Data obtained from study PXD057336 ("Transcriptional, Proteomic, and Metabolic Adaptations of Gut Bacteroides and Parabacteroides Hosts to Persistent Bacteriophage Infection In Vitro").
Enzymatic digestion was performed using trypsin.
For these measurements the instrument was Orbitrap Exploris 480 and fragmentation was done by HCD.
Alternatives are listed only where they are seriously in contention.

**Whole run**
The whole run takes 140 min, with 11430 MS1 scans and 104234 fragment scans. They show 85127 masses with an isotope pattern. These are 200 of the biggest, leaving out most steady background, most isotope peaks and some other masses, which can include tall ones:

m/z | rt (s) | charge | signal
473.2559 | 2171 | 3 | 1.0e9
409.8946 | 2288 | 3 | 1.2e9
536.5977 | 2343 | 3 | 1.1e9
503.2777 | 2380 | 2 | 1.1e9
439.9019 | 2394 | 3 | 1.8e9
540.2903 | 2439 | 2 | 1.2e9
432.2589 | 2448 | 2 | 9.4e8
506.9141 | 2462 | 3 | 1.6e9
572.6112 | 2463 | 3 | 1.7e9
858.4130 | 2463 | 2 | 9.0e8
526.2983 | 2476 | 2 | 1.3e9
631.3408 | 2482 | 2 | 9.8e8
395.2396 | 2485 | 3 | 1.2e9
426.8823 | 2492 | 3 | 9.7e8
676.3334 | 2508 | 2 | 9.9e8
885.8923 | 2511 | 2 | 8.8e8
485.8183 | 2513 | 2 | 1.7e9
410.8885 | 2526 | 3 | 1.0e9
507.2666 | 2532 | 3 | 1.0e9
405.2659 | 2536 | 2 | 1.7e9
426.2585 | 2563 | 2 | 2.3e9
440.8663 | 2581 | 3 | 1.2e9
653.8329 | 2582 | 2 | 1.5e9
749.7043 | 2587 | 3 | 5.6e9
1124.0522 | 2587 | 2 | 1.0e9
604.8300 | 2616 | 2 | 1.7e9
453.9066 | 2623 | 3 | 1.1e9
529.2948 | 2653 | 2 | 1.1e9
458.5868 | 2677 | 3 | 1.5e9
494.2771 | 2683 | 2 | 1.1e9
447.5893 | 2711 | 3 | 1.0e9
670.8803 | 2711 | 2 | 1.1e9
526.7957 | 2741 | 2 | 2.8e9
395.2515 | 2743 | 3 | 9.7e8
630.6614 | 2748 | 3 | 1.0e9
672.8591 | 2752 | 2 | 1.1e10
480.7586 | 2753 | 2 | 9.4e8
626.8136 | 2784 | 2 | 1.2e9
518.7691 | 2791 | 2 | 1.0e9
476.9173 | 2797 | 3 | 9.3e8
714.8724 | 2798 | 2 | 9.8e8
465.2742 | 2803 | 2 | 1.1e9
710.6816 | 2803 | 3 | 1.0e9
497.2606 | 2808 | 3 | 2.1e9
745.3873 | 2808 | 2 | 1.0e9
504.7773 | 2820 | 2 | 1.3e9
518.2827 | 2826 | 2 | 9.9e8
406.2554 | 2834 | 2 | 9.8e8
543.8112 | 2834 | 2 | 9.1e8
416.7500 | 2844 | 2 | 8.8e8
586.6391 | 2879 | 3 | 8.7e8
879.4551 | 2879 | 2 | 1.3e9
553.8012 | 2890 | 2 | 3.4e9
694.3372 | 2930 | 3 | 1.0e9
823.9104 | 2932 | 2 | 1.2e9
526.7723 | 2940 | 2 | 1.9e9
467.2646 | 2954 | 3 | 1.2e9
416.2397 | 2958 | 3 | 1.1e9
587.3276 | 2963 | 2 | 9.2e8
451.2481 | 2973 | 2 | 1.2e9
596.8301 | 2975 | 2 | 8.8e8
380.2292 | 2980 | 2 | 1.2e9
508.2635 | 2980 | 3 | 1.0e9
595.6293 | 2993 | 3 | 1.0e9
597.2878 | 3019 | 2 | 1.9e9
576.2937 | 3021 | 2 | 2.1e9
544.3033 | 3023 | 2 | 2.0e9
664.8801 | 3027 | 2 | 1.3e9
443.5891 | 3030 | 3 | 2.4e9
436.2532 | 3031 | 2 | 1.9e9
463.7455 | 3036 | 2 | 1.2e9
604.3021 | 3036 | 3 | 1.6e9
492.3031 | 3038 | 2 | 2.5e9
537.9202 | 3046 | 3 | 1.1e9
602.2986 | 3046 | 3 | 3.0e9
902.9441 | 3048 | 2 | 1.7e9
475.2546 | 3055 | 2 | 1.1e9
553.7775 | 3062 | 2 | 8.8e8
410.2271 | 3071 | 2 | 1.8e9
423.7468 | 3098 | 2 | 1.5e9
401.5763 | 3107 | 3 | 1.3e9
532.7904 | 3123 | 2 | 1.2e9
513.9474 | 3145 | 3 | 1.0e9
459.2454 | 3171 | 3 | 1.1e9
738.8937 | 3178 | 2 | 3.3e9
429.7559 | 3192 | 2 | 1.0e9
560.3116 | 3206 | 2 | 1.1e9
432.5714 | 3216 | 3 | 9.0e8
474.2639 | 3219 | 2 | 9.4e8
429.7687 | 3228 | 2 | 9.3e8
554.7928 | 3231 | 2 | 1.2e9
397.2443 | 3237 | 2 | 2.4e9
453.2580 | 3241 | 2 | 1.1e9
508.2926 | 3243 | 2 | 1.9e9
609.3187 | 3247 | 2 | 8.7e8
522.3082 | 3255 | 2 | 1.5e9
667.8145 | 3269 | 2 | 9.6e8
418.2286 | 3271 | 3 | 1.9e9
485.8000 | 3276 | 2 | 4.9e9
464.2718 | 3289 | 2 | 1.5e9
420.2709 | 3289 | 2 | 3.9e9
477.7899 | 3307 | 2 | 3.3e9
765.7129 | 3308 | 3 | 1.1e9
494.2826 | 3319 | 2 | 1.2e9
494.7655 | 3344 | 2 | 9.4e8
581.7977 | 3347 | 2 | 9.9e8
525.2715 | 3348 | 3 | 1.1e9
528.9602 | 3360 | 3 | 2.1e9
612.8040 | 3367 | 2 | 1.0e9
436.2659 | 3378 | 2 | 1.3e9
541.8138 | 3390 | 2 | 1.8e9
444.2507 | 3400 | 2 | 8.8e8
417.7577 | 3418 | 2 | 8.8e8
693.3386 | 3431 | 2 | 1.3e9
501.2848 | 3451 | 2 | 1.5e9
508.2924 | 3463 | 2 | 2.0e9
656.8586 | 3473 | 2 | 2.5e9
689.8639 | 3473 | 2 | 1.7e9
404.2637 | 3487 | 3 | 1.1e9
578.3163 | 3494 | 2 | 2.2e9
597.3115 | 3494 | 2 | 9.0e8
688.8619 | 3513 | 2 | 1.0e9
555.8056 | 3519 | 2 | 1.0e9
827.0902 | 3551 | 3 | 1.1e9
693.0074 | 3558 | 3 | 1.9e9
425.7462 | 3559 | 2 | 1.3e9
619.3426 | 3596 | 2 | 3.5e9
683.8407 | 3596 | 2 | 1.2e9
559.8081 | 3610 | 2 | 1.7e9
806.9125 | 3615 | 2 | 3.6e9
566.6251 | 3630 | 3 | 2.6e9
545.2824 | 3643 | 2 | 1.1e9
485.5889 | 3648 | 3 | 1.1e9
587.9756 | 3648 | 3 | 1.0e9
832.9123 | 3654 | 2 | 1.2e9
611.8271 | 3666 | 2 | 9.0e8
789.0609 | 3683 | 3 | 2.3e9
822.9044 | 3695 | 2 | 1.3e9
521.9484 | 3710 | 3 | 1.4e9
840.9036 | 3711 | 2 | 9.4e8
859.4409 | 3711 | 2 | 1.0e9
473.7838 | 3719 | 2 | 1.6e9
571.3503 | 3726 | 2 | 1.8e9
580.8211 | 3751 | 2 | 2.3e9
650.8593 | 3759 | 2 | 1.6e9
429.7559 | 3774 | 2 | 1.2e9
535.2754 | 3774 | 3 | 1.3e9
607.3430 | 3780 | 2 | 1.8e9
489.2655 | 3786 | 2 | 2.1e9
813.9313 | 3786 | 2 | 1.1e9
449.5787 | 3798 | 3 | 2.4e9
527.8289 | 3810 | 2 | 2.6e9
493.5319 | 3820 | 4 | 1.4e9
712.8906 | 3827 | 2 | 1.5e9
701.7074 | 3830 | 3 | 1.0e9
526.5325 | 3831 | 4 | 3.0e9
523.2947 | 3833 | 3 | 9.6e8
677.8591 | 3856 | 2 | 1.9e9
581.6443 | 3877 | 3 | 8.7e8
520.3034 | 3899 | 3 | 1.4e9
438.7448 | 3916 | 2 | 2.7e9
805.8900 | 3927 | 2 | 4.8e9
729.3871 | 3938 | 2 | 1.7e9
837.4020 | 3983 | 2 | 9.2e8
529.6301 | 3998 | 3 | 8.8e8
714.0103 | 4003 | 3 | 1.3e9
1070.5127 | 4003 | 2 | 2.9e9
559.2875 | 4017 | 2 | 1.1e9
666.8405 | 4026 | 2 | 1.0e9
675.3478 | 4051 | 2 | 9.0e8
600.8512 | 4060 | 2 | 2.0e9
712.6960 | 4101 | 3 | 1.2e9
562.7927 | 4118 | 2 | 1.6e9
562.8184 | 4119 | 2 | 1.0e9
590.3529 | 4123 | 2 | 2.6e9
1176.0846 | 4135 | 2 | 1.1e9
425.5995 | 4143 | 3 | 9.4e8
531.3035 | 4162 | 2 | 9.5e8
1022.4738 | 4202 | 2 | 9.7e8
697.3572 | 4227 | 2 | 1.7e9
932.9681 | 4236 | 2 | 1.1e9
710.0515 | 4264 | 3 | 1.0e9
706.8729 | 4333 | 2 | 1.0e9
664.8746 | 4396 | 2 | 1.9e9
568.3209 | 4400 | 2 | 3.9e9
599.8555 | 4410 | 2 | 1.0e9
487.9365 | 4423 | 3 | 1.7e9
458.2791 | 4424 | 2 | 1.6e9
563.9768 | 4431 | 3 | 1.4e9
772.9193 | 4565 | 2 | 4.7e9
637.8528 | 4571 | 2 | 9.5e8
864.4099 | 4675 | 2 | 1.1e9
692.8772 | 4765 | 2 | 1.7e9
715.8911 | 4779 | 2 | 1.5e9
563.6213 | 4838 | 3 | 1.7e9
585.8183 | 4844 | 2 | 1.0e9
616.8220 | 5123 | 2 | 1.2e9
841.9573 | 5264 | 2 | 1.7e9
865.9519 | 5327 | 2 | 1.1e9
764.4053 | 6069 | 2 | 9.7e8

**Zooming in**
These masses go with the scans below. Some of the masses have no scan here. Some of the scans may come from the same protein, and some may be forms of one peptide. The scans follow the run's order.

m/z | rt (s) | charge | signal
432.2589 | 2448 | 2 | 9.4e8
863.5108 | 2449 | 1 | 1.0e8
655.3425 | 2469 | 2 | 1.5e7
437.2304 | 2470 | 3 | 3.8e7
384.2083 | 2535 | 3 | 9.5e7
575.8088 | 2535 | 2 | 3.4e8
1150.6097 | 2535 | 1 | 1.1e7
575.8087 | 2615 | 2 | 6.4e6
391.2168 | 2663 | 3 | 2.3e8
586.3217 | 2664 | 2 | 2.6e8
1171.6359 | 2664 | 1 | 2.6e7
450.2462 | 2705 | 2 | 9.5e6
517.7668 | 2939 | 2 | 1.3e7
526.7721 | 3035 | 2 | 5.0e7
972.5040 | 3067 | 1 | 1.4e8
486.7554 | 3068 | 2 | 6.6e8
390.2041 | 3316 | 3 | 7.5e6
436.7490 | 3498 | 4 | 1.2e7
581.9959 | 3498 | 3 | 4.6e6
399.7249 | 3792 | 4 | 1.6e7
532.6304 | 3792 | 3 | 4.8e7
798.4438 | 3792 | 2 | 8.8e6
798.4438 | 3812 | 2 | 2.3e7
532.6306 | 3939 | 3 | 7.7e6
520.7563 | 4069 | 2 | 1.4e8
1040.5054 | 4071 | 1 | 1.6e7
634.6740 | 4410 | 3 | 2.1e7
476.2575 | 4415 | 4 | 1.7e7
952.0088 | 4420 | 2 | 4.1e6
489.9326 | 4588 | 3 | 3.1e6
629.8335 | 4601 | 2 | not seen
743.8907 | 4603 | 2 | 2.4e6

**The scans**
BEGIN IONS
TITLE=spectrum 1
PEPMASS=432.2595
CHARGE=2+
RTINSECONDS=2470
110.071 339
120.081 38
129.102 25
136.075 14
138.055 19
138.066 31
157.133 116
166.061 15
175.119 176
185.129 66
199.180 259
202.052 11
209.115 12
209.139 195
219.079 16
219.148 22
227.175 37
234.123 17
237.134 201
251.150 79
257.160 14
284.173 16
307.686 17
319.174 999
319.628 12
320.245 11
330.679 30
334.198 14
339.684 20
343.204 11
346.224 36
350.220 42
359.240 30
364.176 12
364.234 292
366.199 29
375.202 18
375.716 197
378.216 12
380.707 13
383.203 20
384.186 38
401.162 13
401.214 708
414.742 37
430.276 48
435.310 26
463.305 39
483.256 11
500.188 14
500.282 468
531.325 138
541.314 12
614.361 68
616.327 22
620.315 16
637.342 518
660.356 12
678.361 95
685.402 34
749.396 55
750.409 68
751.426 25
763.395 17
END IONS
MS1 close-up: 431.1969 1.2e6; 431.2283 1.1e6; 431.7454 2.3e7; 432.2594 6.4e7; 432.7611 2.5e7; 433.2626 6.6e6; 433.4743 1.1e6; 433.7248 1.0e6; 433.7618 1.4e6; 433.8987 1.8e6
Peak identities:
ion	m/z
y1	175.12
y3	401.21
y4	500.28
y5	637.34
y5^2	319.17
y6^2	375.72
b2	227.18
b3	364.23
b4	463.31
y3-H2O	383.20
y3-NH3	384.19
y4-NH3	483.26
y5-NH3	620.32
b3-H2O	346.22
a2	199.18
a4	435.31
HV-CO internal	209.14
HV internal	237.13
LH internal	251.15
LHV internal	350.22
immonium H	110.07
Candidate sequences:
1. LLHVPER (0.99)
Apparently also in the isolation window: LAM[+15.9949]TAAIR, 2+, precursor 431.74. Ions: b2 185.13, y3 359.24, y4 430.28, y5 531.33, y6 678.36, y7 749.40

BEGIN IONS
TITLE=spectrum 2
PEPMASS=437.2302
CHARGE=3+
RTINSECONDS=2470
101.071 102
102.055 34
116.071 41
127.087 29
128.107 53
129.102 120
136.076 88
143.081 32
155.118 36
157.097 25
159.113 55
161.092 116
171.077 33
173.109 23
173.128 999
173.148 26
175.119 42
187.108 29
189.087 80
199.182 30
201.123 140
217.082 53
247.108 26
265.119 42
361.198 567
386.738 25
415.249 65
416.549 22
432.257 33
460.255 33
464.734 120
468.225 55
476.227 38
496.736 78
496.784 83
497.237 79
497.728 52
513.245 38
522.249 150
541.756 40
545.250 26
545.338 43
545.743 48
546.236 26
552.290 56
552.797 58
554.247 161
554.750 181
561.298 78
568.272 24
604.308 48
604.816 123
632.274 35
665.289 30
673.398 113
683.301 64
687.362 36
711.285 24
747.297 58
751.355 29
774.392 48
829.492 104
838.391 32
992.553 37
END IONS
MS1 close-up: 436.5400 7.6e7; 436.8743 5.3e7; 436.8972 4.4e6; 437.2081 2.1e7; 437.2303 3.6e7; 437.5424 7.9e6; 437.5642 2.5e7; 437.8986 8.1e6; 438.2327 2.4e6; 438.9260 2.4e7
Peak identities:
ion	m/z
y3	432.26
y4	545.34
y5	673.40
y6^2	386.74
y7	829.49
y7^2	415.25
y8	992.55
y8^2	496.78
y9^2	561.30
y10^2	604.82
b2	189.09
y1-H2O	129.10
y9-H2O^2	552.29
y9-NH3^2	552.80
b2-H2O	171.08
a2	161.09
immonium Q	101.07
immonium E	102.06
immonium Y	136.08
Candidate sequences:
1. TSEYGVQLREK (0.99)

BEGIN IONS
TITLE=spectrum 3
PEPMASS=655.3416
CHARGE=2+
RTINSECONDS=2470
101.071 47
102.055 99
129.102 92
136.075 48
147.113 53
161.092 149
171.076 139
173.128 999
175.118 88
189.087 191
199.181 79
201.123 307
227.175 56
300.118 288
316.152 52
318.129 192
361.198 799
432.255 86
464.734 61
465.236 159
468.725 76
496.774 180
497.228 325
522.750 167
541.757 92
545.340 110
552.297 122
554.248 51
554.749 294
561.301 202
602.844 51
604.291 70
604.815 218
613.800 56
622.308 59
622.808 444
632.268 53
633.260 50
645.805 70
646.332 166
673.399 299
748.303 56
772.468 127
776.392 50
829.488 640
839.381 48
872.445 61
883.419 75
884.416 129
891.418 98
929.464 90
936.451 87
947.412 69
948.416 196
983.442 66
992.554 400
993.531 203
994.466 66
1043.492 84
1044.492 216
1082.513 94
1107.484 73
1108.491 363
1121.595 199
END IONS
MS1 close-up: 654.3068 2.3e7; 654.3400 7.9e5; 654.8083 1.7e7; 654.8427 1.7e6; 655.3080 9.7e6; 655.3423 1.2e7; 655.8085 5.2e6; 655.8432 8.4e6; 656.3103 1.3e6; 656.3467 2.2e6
Same neutral mass as scan 2, at another charge and at about the same time. Recurring here: scan 2's y3, y4, y5, y7, y8, y8^2, y9^2 and y10^2.
Peak identities:
ion	m/z
y1	147.11
y3	432.26
y4	545.34
y5	673.40
y6	772.47
y7	829.49
y8	992.55
y8^2	496.77
y9	1121.60
y9^2	561.30
y10^2	604.82
b2	189.09
b3	318.13
y1-H2O	129.10
y9-H2O^2	552.30
b2-H2O	171.08
b3-H2O	300.12
a2	161.09
p-H2O^2	646.33
immonium Q	101.07
immonium E	102.06
immonium Y	136.08
Candidate sequences:
1. TSEYGVQLREK (0.99)

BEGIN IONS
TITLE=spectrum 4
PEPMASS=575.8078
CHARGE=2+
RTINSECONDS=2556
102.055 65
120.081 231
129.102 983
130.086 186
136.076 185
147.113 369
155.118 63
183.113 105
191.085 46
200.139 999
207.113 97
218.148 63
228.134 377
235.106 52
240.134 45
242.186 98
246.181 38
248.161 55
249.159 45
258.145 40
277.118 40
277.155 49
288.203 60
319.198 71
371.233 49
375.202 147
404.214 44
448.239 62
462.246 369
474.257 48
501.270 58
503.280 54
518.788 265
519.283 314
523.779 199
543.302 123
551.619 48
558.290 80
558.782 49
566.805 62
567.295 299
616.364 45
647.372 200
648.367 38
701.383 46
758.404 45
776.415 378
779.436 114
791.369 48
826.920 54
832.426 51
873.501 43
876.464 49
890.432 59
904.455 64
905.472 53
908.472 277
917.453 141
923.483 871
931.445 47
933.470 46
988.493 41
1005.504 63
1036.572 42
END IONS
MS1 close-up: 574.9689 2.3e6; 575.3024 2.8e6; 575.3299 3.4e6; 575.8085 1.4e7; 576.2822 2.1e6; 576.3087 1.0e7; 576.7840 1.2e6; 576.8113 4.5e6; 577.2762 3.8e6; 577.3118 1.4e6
Peak identities:
ion	m/z
y1	147.11
y2	218.15
y3	319.20
y4	448.24
y6	647.37
y7	776.42
y8	923.48
y8^2	462.25
y9	1036.57
y9^2	518.79
b2	228.13
b3	375.20
b7	832.43
b8	933.47
y1-H2O	129.10
y1-NH3	130.09
y5-H2O	501.27
y7-H2O	758.40
y8-H2O	905.47
a2	200.14
p-H2O^2	566.81
p-NH3^2	567.30
EK-H2O internal	240.13
EK internal	258.15
FE internal	277.12
immonium E	102.06
immonium F	120.08
Candidate sequences:
1. NLFEKAETAK (0.99)
Apparently also in the isolation window: YASELNPETK, 2+, precursor 576.28. Ions: b2 235.11, y2 248.16, y4 474.26, y6 701.38, y8 917.45, y9 988.49

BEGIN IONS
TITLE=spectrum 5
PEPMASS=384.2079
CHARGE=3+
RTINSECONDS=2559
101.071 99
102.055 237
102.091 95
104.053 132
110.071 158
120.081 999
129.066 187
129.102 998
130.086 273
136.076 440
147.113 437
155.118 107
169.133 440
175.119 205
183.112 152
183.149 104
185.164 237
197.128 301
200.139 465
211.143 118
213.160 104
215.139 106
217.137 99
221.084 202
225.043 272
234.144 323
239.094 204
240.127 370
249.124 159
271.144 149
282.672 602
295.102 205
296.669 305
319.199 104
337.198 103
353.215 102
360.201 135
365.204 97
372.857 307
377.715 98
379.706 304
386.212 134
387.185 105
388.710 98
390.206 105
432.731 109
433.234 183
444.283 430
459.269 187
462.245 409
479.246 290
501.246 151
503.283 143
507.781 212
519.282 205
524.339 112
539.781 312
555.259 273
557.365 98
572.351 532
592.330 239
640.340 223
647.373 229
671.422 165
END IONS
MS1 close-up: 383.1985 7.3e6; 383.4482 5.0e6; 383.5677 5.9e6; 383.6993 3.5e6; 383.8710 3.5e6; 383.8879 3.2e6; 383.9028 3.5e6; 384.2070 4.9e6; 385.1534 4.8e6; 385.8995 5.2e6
The same neutral mass as scan 4, at another charge and at about the same time. Shared peaks include scan 4's y1, y3, y6 and y8^2.
Peak identities:
ion	m/z
y1	147.11
y3	319.20
y5	519.28
y6	647.37
y7^2	388.71
y8^2	462.25
y1-H2O	129.10
y1-NH3	130.09
y7-H2O^2	379.71
a2	200.14
immonium E	102.06
immonium F	120.08
Candidate sequences:
1. NLFEKAETAK (0.99)
Apparently also in the isolation window: ARHNILPLSK, 3+, precursor 383.57. Ions: y2 234.14, b3 365.20, y4 444.28, b4 479.25, y5 557.37, b5 592.33

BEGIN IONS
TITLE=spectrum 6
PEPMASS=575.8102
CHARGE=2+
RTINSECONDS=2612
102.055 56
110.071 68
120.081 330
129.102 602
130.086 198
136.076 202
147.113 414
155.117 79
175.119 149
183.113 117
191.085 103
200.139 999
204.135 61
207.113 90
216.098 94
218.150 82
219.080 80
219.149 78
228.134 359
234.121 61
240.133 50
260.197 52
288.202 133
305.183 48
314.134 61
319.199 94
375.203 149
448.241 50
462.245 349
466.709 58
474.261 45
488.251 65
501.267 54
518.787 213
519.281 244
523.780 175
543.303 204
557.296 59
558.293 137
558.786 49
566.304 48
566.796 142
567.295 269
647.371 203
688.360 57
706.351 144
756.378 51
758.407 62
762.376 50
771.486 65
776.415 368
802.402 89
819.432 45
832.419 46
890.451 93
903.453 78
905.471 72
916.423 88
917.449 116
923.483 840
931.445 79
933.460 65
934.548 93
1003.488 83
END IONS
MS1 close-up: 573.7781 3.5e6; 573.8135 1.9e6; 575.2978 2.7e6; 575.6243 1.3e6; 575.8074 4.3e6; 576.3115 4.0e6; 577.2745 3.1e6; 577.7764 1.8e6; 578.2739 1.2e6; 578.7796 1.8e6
The same neutral mass as scan 5, in a different charge state. The peaks in common include that scan's y1, y3, y5, y6 and y8^2.
Peak identities:
ion	m/z
y1	147.11
y2	218.15
y3	319.20
y4	448.24
y5	519.28
y6	647.37
y7	776.42
y8	923.48
y8^2	462.25
y9^2	518.79
b2	228.13
b3	375.20
b7	832.42
b8	933.46
y1-H2O	129.10
y1-NH3	130.09
y5-H2O	501.27
y7-H2O	758.41
y8-H2O	905.47
a2	200.14
p-NH3^2	567.30
immonium E	102.06
immonium F	120.08
Candidate sequences:
1. NLFEKAETAK (0.99)

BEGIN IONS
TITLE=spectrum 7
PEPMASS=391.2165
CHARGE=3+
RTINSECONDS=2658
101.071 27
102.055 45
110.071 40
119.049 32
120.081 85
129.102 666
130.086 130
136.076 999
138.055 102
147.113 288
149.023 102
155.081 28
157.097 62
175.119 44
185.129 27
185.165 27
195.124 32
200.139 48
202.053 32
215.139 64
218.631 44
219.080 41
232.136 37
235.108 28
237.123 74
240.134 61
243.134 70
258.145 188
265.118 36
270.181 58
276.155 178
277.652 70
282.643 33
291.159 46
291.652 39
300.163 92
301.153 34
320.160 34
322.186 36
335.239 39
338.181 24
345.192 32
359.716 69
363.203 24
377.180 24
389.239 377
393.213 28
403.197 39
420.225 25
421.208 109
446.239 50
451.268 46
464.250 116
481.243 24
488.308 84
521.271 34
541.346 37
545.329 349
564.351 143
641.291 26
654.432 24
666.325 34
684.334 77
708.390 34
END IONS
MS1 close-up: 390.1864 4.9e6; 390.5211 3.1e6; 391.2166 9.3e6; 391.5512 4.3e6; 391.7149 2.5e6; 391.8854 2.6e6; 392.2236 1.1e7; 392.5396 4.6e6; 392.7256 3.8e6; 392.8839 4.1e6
Peak identities:
ion	m/z
y1	147.11
y2	276.16
y3	389.24
y3^2	195.12
y4	488.31
y5	545.33
y6	708.39
b2	200.14
b3	363.20
b4	464.25
b6	684.33
y1-H2O	129.10
y1-NH3	130.09
y2-H2O	258.15
b3-H2O	345.19
b4-H2O	446.24
b6-H2O	666.33
GV internal	157.10
LE-CO internal	215.14
YT-CO internal	237.12
LE internal	243.13
YT internal	265.12
GVL internal	270.18
YGV internal	320.16
KYT internal	393.21
TYGV internal	421.21
immonium E	102.06
immonium Y	136.08
Candidate sequences:
1. AKYTYGVLEK (0.99)

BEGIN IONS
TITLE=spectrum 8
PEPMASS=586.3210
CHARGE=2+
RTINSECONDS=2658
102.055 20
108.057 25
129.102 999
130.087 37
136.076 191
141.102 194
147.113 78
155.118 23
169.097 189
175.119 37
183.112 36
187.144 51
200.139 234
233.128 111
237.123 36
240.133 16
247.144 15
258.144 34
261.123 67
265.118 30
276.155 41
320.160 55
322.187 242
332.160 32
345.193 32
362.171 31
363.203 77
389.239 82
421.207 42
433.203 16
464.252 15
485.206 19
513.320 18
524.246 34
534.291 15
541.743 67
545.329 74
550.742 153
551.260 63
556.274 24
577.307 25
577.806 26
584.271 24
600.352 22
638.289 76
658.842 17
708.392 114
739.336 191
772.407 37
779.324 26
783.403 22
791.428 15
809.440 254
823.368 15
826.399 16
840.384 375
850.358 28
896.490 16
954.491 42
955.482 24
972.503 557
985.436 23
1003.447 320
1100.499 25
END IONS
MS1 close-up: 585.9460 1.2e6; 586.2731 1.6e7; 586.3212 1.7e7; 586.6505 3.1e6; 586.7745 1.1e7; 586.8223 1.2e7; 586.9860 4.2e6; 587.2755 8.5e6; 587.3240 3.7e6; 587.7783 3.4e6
The same neutral mass as scan 7, in a different charge state and at about the same time. The peaks in common include scan 7's b2, b3, b4, y1, y2, y3, y5 and y6.
Peak identities:
ion	m/z
y1	147.11
y2	276.16
y3	389.24
y5	545.33
y6	708.39
y7	809.44
y8	972.50
b2	200.14
b3	363.20
b4	464.25
b7	783.40
b8	896.49
y1-H2O	129.10
y1-NH3	130.09
y2-H2O	258.14
y7-H2O	791.43
y8-H2O	954.49
y8-NH3	955.48
b2-NH3	183.11
b3-H2O	345.19
p-NH3^2	577.81
YGV internal	320.16
TYGV internal	421.21
YTYG internal	485.21
KYTY internal	556.27
immonium E	102.06
immonium Y	136.08
Candidate sequences:
1. AKYTYGVLEK (0.99)
Apparently also in the isolation window: APYTTNSDFR, 2+, precursor 586.27. Ions: b2 169.10, y1 175.12, y2 322.19, b3 332.16, y4 524.25, y5 638.29, y6 739.34, y7 840.38, b8 850.36, y8 1003.45, y9 1100.50

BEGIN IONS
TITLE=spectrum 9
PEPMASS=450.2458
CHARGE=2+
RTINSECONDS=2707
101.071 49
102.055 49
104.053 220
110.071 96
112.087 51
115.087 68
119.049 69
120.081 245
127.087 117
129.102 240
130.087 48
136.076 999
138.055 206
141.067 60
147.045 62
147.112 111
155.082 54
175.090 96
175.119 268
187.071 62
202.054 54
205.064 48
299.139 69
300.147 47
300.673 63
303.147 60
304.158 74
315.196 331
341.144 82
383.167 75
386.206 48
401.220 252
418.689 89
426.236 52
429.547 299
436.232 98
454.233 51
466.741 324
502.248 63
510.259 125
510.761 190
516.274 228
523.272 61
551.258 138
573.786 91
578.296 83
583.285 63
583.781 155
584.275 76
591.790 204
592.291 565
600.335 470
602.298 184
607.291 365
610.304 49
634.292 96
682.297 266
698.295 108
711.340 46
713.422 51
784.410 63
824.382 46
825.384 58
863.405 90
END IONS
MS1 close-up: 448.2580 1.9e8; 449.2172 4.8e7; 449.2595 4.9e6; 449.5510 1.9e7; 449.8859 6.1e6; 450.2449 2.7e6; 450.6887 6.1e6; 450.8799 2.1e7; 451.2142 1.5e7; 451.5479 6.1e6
Peak identities:
ion	m/z
y1	147.11
y5	600.34
y5^2	300.67
y6	713.42
b2	187.07
y1-H2O	129.10
y1-NH3	130.09
immonium E	102.06
Candidate sequences:
1. ADIPENIK (0.40)

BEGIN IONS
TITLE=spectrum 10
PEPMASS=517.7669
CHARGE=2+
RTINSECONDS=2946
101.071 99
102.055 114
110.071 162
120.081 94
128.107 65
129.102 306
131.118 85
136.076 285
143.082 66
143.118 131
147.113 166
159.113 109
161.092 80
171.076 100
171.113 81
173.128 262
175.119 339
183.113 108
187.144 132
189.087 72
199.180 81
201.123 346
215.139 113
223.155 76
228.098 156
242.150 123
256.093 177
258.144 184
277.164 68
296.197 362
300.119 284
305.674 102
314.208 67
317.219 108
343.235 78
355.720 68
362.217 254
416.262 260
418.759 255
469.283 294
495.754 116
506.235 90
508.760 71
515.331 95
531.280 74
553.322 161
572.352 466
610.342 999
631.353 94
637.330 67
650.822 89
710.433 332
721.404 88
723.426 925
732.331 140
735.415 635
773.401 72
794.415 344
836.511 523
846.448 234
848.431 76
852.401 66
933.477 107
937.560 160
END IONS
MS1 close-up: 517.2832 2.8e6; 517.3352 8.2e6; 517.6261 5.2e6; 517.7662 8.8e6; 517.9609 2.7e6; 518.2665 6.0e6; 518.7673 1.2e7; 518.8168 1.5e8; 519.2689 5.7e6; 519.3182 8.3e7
Peak identities:
ion	m/z
y1	175.12
y3	416.26
y4	515.33
y5	572.35
y6	735.42
y7	846.45
y8	933.48
b2	189.09
b3	300.12
b2-H2O	171.08
a2	161.09
p-H2O^2	508.76
immonium Q	101.07
immonium Y	136.08
Candidate sequences:
1. TSE[-18.0106]YGVQLR (0.90)

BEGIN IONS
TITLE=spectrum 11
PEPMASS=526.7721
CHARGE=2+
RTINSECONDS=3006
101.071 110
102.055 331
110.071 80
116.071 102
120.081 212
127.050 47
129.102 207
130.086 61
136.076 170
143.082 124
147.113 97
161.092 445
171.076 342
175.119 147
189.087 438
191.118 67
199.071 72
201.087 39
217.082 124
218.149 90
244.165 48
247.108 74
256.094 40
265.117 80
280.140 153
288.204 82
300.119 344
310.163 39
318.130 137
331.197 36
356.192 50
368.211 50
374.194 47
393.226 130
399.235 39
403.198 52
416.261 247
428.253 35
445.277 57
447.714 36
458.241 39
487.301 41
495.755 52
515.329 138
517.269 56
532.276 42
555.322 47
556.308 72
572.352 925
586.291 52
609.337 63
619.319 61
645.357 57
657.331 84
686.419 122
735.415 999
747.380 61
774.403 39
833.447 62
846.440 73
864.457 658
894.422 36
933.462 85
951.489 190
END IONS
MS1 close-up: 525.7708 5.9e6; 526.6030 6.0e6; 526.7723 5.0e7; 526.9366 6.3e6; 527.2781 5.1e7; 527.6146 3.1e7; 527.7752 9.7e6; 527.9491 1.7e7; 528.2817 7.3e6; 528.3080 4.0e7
Relative to scan 10, this peptide measures about 18.01 Da heavier. Shared peaks include that scan's b2, y1, y3, y4, y5 and y6. Shifted by that mass: scan 10's b3 to 318.13, y7 to 864.46, y8 to 951.49.
Peak identities:
ion	m/z
y1	175.12
y2	288.20
y3	416.26
y4	515.33
y5	572.35
y6	735.42
y6^2	368.21
y7	864.46
y8	951.49
b2	189.09
b3	318.13
y3-NH3	399.24
y5-NH3	555.32
y7-H2O	846.44
b2-H2O	171.08
b3-H2O	300.12
a2	161.09
SE-H2O internal	199.07
SE internal	217.08
immonium Q	101.07
immonium E	102.06
immonium Y	136.08
Candidate sequences:
1. TSEYGVQLR (0.99)
Apparently also in the isolation window: AAHLPEQM[+15.9949]IQNIAK, 3+, precursor 527.28. Ions: b2 143.08, y1 147.11, y2 218.15, b3 280.14, b4 393.23, y4 445.28, b6 619.32, y6 686.42, b7 747.38

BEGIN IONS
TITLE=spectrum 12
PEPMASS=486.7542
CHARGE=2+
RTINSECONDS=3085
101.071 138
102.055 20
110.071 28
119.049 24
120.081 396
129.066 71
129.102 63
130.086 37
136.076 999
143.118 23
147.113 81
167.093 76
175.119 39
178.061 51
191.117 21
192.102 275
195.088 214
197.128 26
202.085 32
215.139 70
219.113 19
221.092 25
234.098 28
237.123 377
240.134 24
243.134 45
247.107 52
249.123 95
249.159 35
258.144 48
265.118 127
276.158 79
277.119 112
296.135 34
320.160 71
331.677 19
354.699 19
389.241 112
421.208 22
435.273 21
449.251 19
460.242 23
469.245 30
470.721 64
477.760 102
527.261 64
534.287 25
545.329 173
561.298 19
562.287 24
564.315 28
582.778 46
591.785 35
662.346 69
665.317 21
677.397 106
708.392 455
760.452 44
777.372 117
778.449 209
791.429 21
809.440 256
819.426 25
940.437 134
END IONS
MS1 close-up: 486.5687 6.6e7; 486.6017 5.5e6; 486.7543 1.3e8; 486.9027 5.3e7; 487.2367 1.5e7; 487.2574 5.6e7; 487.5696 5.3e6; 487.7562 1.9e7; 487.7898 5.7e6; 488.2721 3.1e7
Relative to scan 8, this peptide measures about 199.13 Da lighter. Recurring here: that scan's y1, y2, y3, y5, y6 and y7. Moved by the same mass: that scan's b4 to 265.12 (b2 here).
Peak identities:
ion	m/z
y1	147.11
y2	276.16
y3	389.24
y5	545.33
y6	708.39
y6^2	354.70
y7	809.44
b2	265.12
y1-H2O	129.10
y1-NH3	130.09
y2-H2O	258.14
y7-H2O	791.43
b2-H2O	247.11
a2	237.12
LE-CO internal	215.14
YG internal	221.09
LE internal	243.13
YGV internal	320.16
TYGV internal	421.21
immonium E	102.06
immonium Y	136.08
Candidate sequences:
1. YTYGVLEK (0.99)
Apparently also in the isolation window: GAFEIYDTEREK, 3+, precursor 486.57. Ions: b2 129.07, y4 561.30, y5 662.35, y6 777.37, y7 940.44

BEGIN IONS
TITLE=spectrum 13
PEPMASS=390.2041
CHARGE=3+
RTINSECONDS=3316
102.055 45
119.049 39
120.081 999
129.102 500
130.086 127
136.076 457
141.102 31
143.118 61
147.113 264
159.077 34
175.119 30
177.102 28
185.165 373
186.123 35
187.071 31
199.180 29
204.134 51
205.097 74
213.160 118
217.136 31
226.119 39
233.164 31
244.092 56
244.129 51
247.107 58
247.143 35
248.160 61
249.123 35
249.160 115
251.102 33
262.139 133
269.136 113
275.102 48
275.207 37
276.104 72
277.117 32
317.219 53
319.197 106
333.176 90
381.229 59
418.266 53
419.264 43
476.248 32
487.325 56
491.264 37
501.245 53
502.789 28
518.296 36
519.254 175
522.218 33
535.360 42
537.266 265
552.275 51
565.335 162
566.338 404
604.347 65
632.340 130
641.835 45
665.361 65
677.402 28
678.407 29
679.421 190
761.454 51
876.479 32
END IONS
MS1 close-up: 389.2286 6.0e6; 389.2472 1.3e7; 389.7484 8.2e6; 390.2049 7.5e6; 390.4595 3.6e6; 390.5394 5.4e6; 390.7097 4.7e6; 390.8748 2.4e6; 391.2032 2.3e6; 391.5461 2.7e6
Peak identities:
ion	m/z
y1	147.11
y2	262.14
y3	333.18
y5	537.27
y5^2	269.14
b5	519.25
b6	632.34
y1-H2O	129.10
y1-NH3	130.09
y2-H2O	244.13
b5-H2O	501.25
a5	491.26
a6	604.35
GEG internal	244.09
immonium E	102.06
immonium F	120.08
Candidate sequences:
1. KFGEGIFGADK (0.99)

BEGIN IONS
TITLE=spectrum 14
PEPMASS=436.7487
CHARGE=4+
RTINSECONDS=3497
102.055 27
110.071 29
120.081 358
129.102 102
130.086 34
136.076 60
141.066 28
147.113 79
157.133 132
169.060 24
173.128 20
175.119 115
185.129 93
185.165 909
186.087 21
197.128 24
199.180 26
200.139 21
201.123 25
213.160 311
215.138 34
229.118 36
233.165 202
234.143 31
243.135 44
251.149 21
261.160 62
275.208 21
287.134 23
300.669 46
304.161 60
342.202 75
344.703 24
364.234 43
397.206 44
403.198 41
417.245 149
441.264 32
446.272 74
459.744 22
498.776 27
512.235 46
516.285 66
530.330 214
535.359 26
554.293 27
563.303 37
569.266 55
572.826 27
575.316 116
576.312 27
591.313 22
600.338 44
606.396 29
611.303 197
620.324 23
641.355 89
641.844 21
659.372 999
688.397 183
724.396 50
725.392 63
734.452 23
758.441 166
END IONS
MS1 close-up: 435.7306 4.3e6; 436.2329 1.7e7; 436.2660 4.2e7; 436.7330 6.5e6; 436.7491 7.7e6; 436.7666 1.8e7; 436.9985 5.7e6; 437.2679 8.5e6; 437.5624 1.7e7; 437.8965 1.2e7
Peak identities:
ion	m/z
y1	147.11
y5	600.34
y5^2	300.67
b3	364.23
b9^2	516.29
b10^2	572.83
y1-H2O	129.10
y1-NH3	130.09
a2	199.18
immonium E	102.06
immonium H	110.07
Candidate sequences:
1. LLHVPERADIPENIK (0.90)
Apparently also in the isolation window: LVEIIER, 2+, precursor 436.27. Ions: y1 175.12, b2 213.16, y2 304.16, b3 342.20, y3 417.25, y4 530.33, y5 659.37, y6 758.44

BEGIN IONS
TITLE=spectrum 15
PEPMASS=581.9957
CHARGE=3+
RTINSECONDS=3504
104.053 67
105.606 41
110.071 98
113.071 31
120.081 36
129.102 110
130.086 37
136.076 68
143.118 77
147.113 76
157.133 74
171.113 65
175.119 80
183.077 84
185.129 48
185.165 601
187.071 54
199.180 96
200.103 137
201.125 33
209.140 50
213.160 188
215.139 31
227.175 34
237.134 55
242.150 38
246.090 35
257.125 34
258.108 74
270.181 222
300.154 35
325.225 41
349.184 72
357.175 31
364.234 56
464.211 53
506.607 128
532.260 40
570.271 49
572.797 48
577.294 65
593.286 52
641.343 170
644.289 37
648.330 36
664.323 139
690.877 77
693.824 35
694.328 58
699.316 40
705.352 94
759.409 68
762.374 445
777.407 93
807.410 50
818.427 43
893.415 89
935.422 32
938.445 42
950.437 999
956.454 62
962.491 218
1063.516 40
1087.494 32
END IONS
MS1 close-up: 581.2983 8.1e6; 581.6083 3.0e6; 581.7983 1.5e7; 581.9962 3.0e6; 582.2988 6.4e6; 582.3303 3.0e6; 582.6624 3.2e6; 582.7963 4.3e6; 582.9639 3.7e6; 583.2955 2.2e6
Against scan 1, the neutral mass is about 880.46 Da heavier. The peaks in common include scan 1's b2 and b3. Shifted by that mass, divided by the ion's charge: scan 1's y5^2 to 759.41 (y13^2 here).
Peak identities:
ion	m/z
y1	147.11
y11^2	641.34
y12^2	690.88
y13^2	759.41
y13^3	506.61
b2	227.18
b3	364.23
y1-H2O	129.10
y1-NH3	130.09
a2	199.18
immonium H	110.07
Candidate sequences:
1. LLHVPERADIPENIK (0.90)
Apparently also in the isolation window: ADAVVAEMGSLEGSNHR, 3+, precursor 581.61. Ions: y1 175.12, b2 187.07, b3 258.11, b4 357.18, y5 570.27, y6 699.32, y9 956.45, y10 1087.49

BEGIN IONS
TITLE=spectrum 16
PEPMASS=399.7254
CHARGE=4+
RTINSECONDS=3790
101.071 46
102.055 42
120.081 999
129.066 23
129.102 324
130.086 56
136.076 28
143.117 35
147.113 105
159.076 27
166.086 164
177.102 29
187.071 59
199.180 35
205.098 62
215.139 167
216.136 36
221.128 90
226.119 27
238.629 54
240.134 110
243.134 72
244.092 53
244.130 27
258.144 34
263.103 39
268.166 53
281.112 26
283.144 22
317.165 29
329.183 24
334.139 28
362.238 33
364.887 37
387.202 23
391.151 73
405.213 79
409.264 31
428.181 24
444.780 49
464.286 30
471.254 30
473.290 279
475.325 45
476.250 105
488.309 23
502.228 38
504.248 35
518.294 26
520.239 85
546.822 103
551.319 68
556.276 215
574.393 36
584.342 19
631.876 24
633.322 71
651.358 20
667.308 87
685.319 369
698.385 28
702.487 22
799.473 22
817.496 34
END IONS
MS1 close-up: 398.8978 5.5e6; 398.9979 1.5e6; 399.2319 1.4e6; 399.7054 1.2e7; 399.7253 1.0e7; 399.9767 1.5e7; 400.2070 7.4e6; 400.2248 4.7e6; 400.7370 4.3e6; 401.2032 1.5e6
Peak identities:
ion	m/z
y1	147.11
y3	362.24
y4	475.33
y5	574.39
y6	702.49
y7^2	409.26
y8^2	444.78
y9^2	473.29
y10^2	546.82
y10^3	364.89
y12^2	631.88
b2	205.10
b3	334.14
b5	504.25
y1-H2O	129.10
y1-NH3	130.09
y9-H2O^2	464.29
a2	177.10
a5	476.25
GEG internal	244.09
immonium E	102.06
immonium F	120.08
Candidate sequences:
1. FGEGIFGADKVLSKK (0.99)

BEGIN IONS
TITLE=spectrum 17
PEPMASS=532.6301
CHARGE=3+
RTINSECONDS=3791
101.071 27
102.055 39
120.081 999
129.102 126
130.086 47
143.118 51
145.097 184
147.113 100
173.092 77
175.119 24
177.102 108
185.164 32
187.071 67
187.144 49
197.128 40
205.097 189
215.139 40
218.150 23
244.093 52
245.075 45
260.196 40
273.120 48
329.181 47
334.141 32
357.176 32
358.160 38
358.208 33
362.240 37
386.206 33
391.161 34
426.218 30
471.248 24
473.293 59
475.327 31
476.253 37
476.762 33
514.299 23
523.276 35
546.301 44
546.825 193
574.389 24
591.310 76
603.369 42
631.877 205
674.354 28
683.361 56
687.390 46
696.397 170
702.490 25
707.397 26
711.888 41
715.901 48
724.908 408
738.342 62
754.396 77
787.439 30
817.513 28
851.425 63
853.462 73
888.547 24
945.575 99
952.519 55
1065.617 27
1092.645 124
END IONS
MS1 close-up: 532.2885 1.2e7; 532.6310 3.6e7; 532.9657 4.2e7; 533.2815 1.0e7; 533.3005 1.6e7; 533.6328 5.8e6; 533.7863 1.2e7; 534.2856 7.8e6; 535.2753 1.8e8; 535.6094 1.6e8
Same neutral mass as scan 16, at another charge and at about the same time. Shared peaks include that scan's y1, y3, y4, y5, y6, y9^2, y10^2 and y12^2.
Peak identities:
ion	m/z
y1	147.11
y3	362.24
y4	475.33
y5	574.39
y6	702.49
y7	817.51
y8	888.55
y9	945.58
y9^2	473.29
y10	1092.65
y10^2	546.83
y11^2	603.37
y12^2	631.88
y13^2	696.40
y14^2	724.91
b2	205.10
b3	334.14
b4	391.16
y1-H2O	129.10
y1-NH3	130.09
y13-H2O^2	687.39
y14-H2O^2	715.90
a2	177.10
GE internal	187.07
GEG internal	244.09
GEGI internal	357.18
immonium E	102.06
immonium F	120.08
Candidate sequences:
1. FGEGIFGADKVLSKK (0.99)
Apparently also in the isolation window: TADELLVVAHGNSLR, 3+, precursor 532.29. Ions: b2 173.09, y1 175.12, y5 546.30, y6 683.36, y7 754.40, y8 853.46, y10 1065.62

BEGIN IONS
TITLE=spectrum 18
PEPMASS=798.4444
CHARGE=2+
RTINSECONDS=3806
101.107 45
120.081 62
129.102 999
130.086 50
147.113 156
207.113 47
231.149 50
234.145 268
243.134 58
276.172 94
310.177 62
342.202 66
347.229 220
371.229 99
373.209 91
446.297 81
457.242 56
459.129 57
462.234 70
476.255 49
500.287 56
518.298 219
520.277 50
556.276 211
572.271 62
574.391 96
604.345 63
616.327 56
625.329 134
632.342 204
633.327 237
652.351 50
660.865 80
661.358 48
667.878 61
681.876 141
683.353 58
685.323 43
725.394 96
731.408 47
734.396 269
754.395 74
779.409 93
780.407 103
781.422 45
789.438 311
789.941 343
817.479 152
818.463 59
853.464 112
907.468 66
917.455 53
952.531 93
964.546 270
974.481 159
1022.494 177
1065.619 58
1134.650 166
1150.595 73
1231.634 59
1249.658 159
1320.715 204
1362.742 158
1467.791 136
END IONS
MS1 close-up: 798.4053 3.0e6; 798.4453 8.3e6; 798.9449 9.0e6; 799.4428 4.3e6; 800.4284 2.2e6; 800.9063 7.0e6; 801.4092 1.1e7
Relative to scan 13, this peptide measures about 427.28 Da heavier. The peaks in common include that scan's b6 and y1. Moved by the same mass: that scan's y5 to 964.55 (y9 here).
Peak identities:
ion	m/z
y1	147.11
y2	234.15
y3	347.23
y4	446.30
y5	574.39
y8	817.48
y9	964.55
y11	1134.65
y13	1320.72
y13^2	660.87
y14	1467.79
y14^2	734.40
b2	276.17
b4	462.23
b6	632.34
b7	779.41
b9	907.47
b10	1022.49
b11	1150.60
b12	1249.66
b12^2	625.33
b13	1362.74
b13^2	681.88
b14^2	725.39
y1-H2O	129.10
y1-NH3	130.09
y13-NH3^2	652.35
b12-H2O^2	616.33
a1	101.11
a6	604.35
p-H2O^2	789.44
immonium F	120.08
p-H2O^2 13C	789.94
Candidate sequences:
1. KFGEGIFGADKVLSK (0.99)
Apparently also in the isolation window: TADELLVVAHGNSLR, 2+, precursor 797.93. Ions: y6 683.35, y7 754.40, y8 853.46, y9 952.53, y10 1065.62

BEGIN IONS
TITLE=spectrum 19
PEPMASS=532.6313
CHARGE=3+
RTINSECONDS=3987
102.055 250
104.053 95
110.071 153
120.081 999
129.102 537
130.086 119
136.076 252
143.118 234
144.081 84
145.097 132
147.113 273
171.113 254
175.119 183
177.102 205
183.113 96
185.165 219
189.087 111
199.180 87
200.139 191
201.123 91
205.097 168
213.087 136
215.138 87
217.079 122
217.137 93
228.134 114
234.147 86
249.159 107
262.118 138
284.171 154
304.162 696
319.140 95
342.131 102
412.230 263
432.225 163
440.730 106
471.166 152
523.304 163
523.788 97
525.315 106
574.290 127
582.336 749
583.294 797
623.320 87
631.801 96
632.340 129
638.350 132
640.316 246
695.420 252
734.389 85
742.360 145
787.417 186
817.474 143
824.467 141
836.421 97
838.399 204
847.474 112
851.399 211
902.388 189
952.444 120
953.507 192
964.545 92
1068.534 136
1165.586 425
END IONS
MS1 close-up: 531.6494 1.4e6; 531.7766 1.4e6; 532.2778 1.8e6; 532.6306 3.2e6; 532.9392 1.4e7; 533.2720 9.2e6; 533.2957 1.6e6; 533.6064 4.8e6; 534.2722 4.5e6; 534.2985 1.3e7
Same neutral mass as scan 18, in a different charge state, but 3 min later. The peaks in common include that scan's b6, y1, y2, y8, y9 and y14^2.
Peak identities:
ion	m/z
y1	147.11
y2	234.15
y8	817.47
y9	964.55
y14^2	734.39
b6	632.34
b8	836.42
y1-H2O	129.10
y1-NH3	130.09
y4-NH3^2	215.14
immonium E	102.06
immonium F	120.08
Candidate sequences:
1. KFGEGIFGADKVLSK (0.90)
Apparently also in the isolation window: IGFNPDEEIGLGAHK, 3+, precursor 532.94. Ions: b2 171.11, y2 284.17, y4 412.23, b4 432.23, y5 525.32, y6 582.34, y7 695.42, y8 824.47, b8 902.39, y9 953.51, y10 1068.53, y11 1165.59

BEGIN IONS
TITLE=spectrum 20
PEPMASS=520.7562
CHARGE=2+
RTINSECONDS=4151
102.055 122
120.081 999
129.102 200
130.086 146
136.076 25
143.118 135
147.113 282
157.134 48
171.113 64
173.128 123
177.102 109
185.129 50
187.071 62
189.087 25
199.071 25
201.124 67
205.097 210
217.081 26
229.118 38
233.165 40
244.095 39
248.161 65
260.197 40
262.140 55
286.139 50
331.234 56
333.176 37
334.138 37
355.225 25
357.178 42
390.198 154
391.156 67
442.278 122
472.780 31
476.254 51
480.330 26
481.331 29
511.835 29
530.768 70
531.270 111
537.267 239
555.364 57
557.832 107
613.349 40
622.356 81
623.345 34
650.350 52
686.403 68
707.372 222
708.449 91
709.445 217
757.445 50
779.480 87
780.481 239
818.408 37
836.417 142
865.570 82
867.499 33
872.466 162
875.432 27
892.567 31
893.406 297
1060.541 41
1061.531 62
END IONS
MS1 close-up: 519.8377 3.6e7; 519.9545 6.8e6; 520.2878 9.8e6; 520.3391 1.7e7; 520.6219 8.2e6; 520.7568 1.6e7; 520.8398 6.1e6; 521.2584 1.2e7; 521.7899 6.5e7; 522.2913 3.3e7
Compared with scan 13, this peptide measures about 128.09 Da lighter. Shared peaks include scan 13's y1, y2, y3 and y5.
Peak identities:
ion	m/z
y1	147.11
y2	262.14
y3	333.18
y4	390.20
y5	537.27
y6	650.35
y7	707.37
y8	836.42
b2	205.10
b3	334.14
y1-H2O	129.10
y1-NH3	130.09
y8-H2O	818.41
y9-H2O	875.43
a2	177.10
GI-CO internal	143.12
GI internal	171.11
GE internal	187.07
GEG internal	244.10
GEGI internal	357.18
immonium E	102.06
immonium F	120.08
Candidate sequences:
1. FGEGIFGADK (0.99)

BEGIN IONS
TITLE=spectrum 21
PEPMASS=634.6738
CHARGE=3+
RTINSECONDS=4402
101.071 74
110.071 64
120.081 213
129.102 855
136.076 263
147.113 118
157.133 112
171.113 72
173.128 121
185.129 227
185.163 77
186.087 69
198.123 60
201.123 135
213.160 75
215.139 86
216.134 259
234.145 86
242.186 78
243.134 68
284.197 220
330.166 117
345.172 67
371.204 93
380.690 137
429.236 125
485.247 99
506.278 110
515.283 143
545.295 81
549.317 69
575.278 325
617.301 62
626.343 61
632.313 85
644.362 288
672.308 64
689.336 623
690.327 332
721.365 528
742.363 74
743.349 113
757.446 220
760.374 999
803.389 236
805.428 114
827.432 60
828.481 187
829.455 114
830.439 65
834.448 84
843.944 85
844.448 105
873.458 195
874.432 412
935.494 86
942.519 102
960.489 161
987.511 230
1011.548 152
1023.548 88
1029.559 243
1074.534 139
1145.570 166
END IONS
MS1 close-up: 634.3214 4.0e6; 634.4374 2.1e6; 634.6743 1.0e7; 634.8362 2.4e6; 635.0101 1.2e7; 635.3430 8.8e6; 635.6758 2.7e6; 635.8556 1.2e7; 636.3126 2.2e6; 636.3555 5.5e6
Peak identities:
ion	m/z
y1	147.11
y2	234.15
y3	371.20
y4	485.25
y5	632.31
y6	689.34
y6^2	345.17
y7	760.37
y7^2	380.69
y8	873.46
y9	960.49
y10	1074.53
y11	1145.57
y16^2	843.94
b2	216.13
b5	545.30
b6	644.36
b7	757.45
b8	828.48
b9	942.52
b10	1029.56
b10^2	515.28
y1-H2O	129.10
y6-NH3	672.31
y7-H2O	742.36
y7-NH3	743.35
b2-H2O	198.12
b10-H2O	1011.55
b10-H2O^2	506.28
IA-CO internal	157.13
SL-CO internal	173.13
IA internal	185.13
VI-CO internal	185.16
AN internal	186.09
SL internal	201.12
VI internal	213.16
LE-CO internal	215.14
LE internal	243.13
VIA internal	284.20
SLE internal	330.17
SLEV internal	429.24
immonium H	110.07
immonium F	120.08
y16^2 13C	844.45
Candidate sequences:
1. SKSLEVIANSLAGFNHSK (0.99)

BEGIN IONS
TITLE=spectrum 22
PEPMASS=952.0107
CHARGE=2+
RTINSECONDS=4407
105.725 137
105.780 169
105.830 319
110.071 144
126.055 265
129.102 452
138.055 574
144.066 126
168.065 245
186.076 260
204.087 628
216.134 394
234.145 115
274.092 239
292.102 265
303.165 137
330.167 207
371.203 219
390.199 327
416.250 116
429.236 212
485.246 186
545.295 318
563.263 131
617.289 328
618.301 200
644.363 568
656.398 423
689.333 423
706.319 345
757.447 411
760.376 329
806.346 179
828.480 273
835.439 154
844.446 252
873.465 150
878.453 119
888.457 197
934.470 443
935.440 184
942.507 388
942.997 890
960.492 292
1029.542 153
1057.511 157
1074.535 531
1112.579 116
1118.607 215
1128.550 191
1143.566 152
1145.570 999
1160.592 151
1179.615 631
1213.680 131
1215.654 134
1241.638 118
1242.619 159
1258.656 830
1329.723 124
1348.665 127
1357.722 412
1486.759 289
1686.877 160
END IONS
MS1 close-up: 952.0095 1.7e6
Peak identities:
ion	m/z
y2	234.15
y3	371.20
y4	485.25
y6	689.33
y7	760.38
y8	873.47
y9	960.49
y10	1074.54
y11	1145.57
y12	1258.66
y13	1357.72
y14	1486.76
y16	1686.88
b2	216.13
b3	303.17
b4	416.25
b5	545.30
b6	644.36
b7	757.45
b8	828.48
b10	1029.54
b12	1213.68
b17^2	878.45
y1-H2O	129.10
y10-NH3	1057.51
y11-NH3	1128.55
y12-NH3	1241.64
y16-NH3^2	835.44
p-NH3^2	943.00
SLE internal	330.17
SLEV internal	429.24
immonium H	110.07
Candidate sequences:
1. SKSLEVIANSLAGFNHSK at M+1 (0.99)

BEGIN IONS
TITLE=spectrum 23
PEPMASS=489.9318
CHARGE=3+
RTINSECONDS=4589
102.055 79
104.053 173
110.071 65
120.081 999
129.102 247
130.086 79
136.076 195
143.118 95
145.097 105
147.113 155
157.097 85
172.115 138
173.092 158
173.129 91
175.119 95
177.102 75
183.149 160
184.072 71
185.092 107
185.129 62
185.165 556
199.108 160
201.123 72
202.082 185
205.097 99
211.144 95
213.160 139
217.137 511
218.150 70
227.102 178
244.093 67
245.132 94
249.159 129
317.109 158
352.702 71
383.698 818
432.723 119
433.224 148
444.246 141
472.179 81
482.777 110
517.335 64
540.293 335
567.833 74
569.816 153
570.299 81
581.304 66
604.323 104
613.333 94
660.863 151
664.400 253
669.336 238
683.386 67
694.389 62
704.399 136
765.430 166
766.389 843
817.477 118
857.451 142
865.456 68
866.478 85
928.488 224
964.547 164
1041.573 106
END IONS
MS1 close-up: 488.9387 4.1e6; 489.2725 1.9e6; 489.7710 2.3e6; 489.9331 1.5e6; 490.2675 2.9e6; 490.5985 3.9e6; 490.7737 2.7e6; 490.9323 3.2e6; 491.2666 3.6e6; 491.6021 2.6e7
Compared with scan 17, this peptide measures about 128.09 Da lighter. The peaks in common include scan 17's b2 and y1. Moved by the same mass, divided by the ion's charge: scan 17's y9 to 817.48 (y8 here), y10 to 964.55 (y9 here), y10^2 to 482.78 (y9^2 here), y12^2 to 567.83 (y11^2 here), y14^2 to 660.86 (y13^2 here).
Peak identities:
ion	m/z
y1	147.11
y8	817.48
y9	964.55
y9^2	482.78
y11^2	567.83
y13^2	660.86
b2	205.10
y1-H2O	129.10
y1-NH3	130.09
a2	177.10
immonium E	102.06
immonium F	120.08
Candidate sequences:
1. FGEGIFGADKVLSK (0.90)
Apparently also in the isolation window: MISPLAYIHPEAK, 3+, precursor 490.60. Ions: y2 218.15, b2 245.13, y4 444.25, y5 581.30, b6 613.33, y6 694.39, y7 857.45, y8 928.49, y9 1041.57

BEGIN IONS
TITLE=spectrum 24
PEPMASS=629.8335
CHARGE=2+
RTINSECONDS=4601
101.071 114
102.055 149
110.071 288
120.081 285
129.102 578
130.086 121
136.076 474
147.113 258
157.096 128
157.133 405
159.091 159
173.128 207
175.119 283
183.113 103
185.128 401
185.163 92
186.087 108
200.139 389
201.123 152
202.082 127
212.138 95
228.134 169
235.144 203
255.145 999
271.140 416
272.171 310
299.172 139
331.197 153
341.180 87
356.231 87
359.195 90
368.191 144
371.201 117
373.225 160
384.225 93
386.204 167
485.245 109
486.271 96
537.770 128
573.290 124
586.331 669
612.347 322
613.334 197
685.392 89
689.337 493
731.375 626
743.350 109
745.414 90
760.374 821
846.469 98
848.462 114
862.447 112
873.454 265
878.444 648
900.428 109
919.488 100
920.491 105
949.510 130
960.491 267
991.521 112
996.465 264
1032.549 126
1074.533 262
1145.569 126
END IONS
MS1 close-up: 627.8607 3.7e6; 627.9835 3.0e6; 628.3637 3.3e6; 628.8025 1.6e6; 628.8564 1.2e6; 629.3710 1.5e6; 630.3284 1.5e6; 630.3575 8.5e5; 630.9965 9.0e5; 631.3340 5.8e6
Compared with scan 21, the neutral mass is about 643.35 Da lighter. Shared peaks include that scan's y3, y4, y6, y7, y8, y9, y10 and y11. Moved by the same mass: that scan's b8 to 185.13 (b2 here), b9 to 299.17 (b3 here), b10 to 386.20 (b4 here).
Peak identities:
ion	m/z
y1	147.11
y3	371.20
y4	485.25
y6	689.34
y7	760.37
y8	873.45
y9	960.49
y10	1074.53
y10^2	537.77
y11	1145.57
y11^2	573.29
b2	185.13
b3	299.17
b4	386.20
y1-H2O	129.10
y1-NH3	130.09
y7-NH3	743.35
b4-H2O	368.19
a2	157.13
immonium H	110.07
immonium F	120.08
Candidate sequences:
1. IANSLAGFNHSK (0.99)

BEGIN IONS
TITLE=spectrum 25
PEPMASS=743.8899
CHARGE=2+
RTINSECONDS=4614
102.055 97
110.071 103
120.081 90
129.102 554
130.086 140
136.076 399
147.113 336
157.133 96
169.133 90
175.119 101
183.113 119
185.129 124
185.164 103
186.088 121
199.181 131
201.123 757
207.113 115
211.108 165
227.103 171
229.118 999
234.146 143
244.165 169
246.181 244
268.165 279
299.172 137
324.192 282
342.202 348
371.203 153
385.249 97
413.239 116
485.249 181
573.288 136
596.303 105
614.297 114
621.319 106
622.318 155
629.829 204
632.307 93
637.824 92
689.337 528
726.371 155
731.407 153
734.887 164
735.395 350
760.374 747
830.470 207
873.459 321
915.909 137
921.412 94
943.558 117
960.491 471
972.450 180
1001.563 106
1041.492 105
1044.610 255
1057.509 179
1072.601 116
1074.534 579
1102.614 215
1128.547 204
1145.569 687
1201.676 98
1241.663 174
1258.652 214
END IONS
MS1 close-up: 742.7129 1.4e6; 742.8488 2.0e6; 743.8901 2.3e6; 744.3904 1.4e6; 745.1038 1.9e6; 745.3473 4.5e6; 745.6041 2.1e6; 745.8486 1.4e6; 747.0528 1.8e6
Compared with scan 24, this peptide measures about 228.11 Da heavier. The peaks in common include scan 24's y4, y6, y7, y8, y9, y10, y11 and y11^2. Moved by the same mass: scan 24's b2 to 413.24 (b4 here).
Peak identities:
ion	m/z
y1	147.11
y2	234.15
y3	371.20
y4	485.25
y6	689.34
y7	760.37
y8	873.46
y9	960.49
y10	1074.53
y11	1145.57
y11^2	573.29
y12	1258.65
y12^2	629.83
b2	229.12
b3	342.20
b4	413.24
y1-H2O	129.10
y1-NH3	130.09
y10-NH3	1057.51
y11-NH3	1128.55
y12-NH3^2	621.32
b2-H2O	211.11
b3-H2O	324.19
b6-H2O	596.30
a1	102.06
a2	201.12
p-H2O^2	734.89
IA-CO internal	157.13
IA internal	185.13
AN internal	186.09
IAN internal	299.17
immonium H	110.07
immonium F	120.08
Candidate sequences:
1. EVIANSLAGFNHSK (0.99)

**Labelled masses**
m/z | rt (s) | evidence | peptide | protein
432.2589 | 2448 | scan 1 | LLHVPER | a variant or close relative of rpsD
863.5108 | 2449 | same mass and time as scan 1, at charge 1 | LLHVPER | a variant or close relative of rpsD
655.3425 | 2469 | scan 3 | TSEYGVQLREK | rpsD
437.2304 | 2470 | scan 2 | TSEYGVQLREK | rpsD
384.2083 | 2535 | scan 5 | NLFEKAETAK | a variant or close relative of rpsD
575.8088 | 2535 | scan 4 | NLFEKAETAK | a variant or close relative of rpsD
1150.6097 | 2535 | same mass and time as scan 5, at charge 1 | NLFEKAETAK | a variant or close relative of rpsD
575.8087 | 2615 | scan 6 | NLFEKAETAK | a variant or close relative of rpsD
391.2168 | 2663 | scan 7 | AKYTYGVLEK | rpsD
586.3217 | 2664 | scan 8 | AKYTYGVLEK | rpsD
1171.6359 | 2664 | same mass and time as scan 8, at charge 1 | AKYTYGVLEK | rpsD
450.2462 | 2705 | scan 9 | ADIPENIK (only a guess) | rpsD, if the peptide is right
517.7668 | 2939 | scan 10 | TSE[-18.0106]YGVQLR | rpsD
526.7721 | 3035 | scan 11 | TSEYGVQLR | rpsD
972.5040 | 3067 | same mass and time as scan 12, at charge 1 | YTYGVLEK | rpsD
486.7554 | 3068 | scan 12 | YTYGVLEK | rpsD
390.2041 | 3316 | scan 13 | KFGEGIFGADK | rpsD
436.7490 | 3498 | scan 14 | LLHVPERADIPENIK | a variant or close relative of rpsD
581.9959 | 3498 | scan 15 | LLHVPERADIPENIK | a variant or close relative of rpsD
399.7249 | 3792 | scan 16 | FGEGIFGADKVLSKK | rpsD
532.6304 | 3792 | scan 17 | FGEGIFGADKVLSKK | rpsD
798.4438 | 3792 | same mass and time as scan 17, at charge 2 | FGEGIFGADKVLSKK | rpsD
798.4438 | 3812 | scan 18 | KFGEGIFGADKVLSK | rpsD
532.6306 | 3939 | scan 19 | KFGEGIFGADKVLSK | rpsD
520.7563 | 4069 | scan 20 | FGEGIFGADK | rpsD
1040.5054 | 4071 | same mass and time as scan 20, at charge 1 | FGEGIFGADK | rpsD
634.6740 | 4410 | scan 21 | SKSLEVIANSLAGFNHSK | rpsD
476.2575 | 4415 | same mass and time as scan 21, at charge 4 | SKSLEVIANSLAGFNHSK | rpsD
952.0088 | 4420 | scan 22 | SKSLEVIANSLAGFNHSK at M+1 | rpsD
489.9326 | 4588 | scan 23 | FGEGIFGADKVLSK | rpsD
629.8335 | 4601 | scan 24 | IANSLAGFNHSK | rpsD
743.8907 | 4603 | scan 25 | EVIANSLAGFNHSK | rpsD

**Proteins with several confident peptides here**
- Scans 1, 2, 3, 4, 5, 6, 7, 8, 10, 11, 12, 13, 14, 15, 16, 17, 18, 19, 20, 21, 22, 23, 24 and 25: 15 peptides of Small ribosomal subunit protein uS4 (rpsD, Q8A4A1, Bacteroides thetaiotaomicron) or of its close relatives. Scan 9 may belong here too.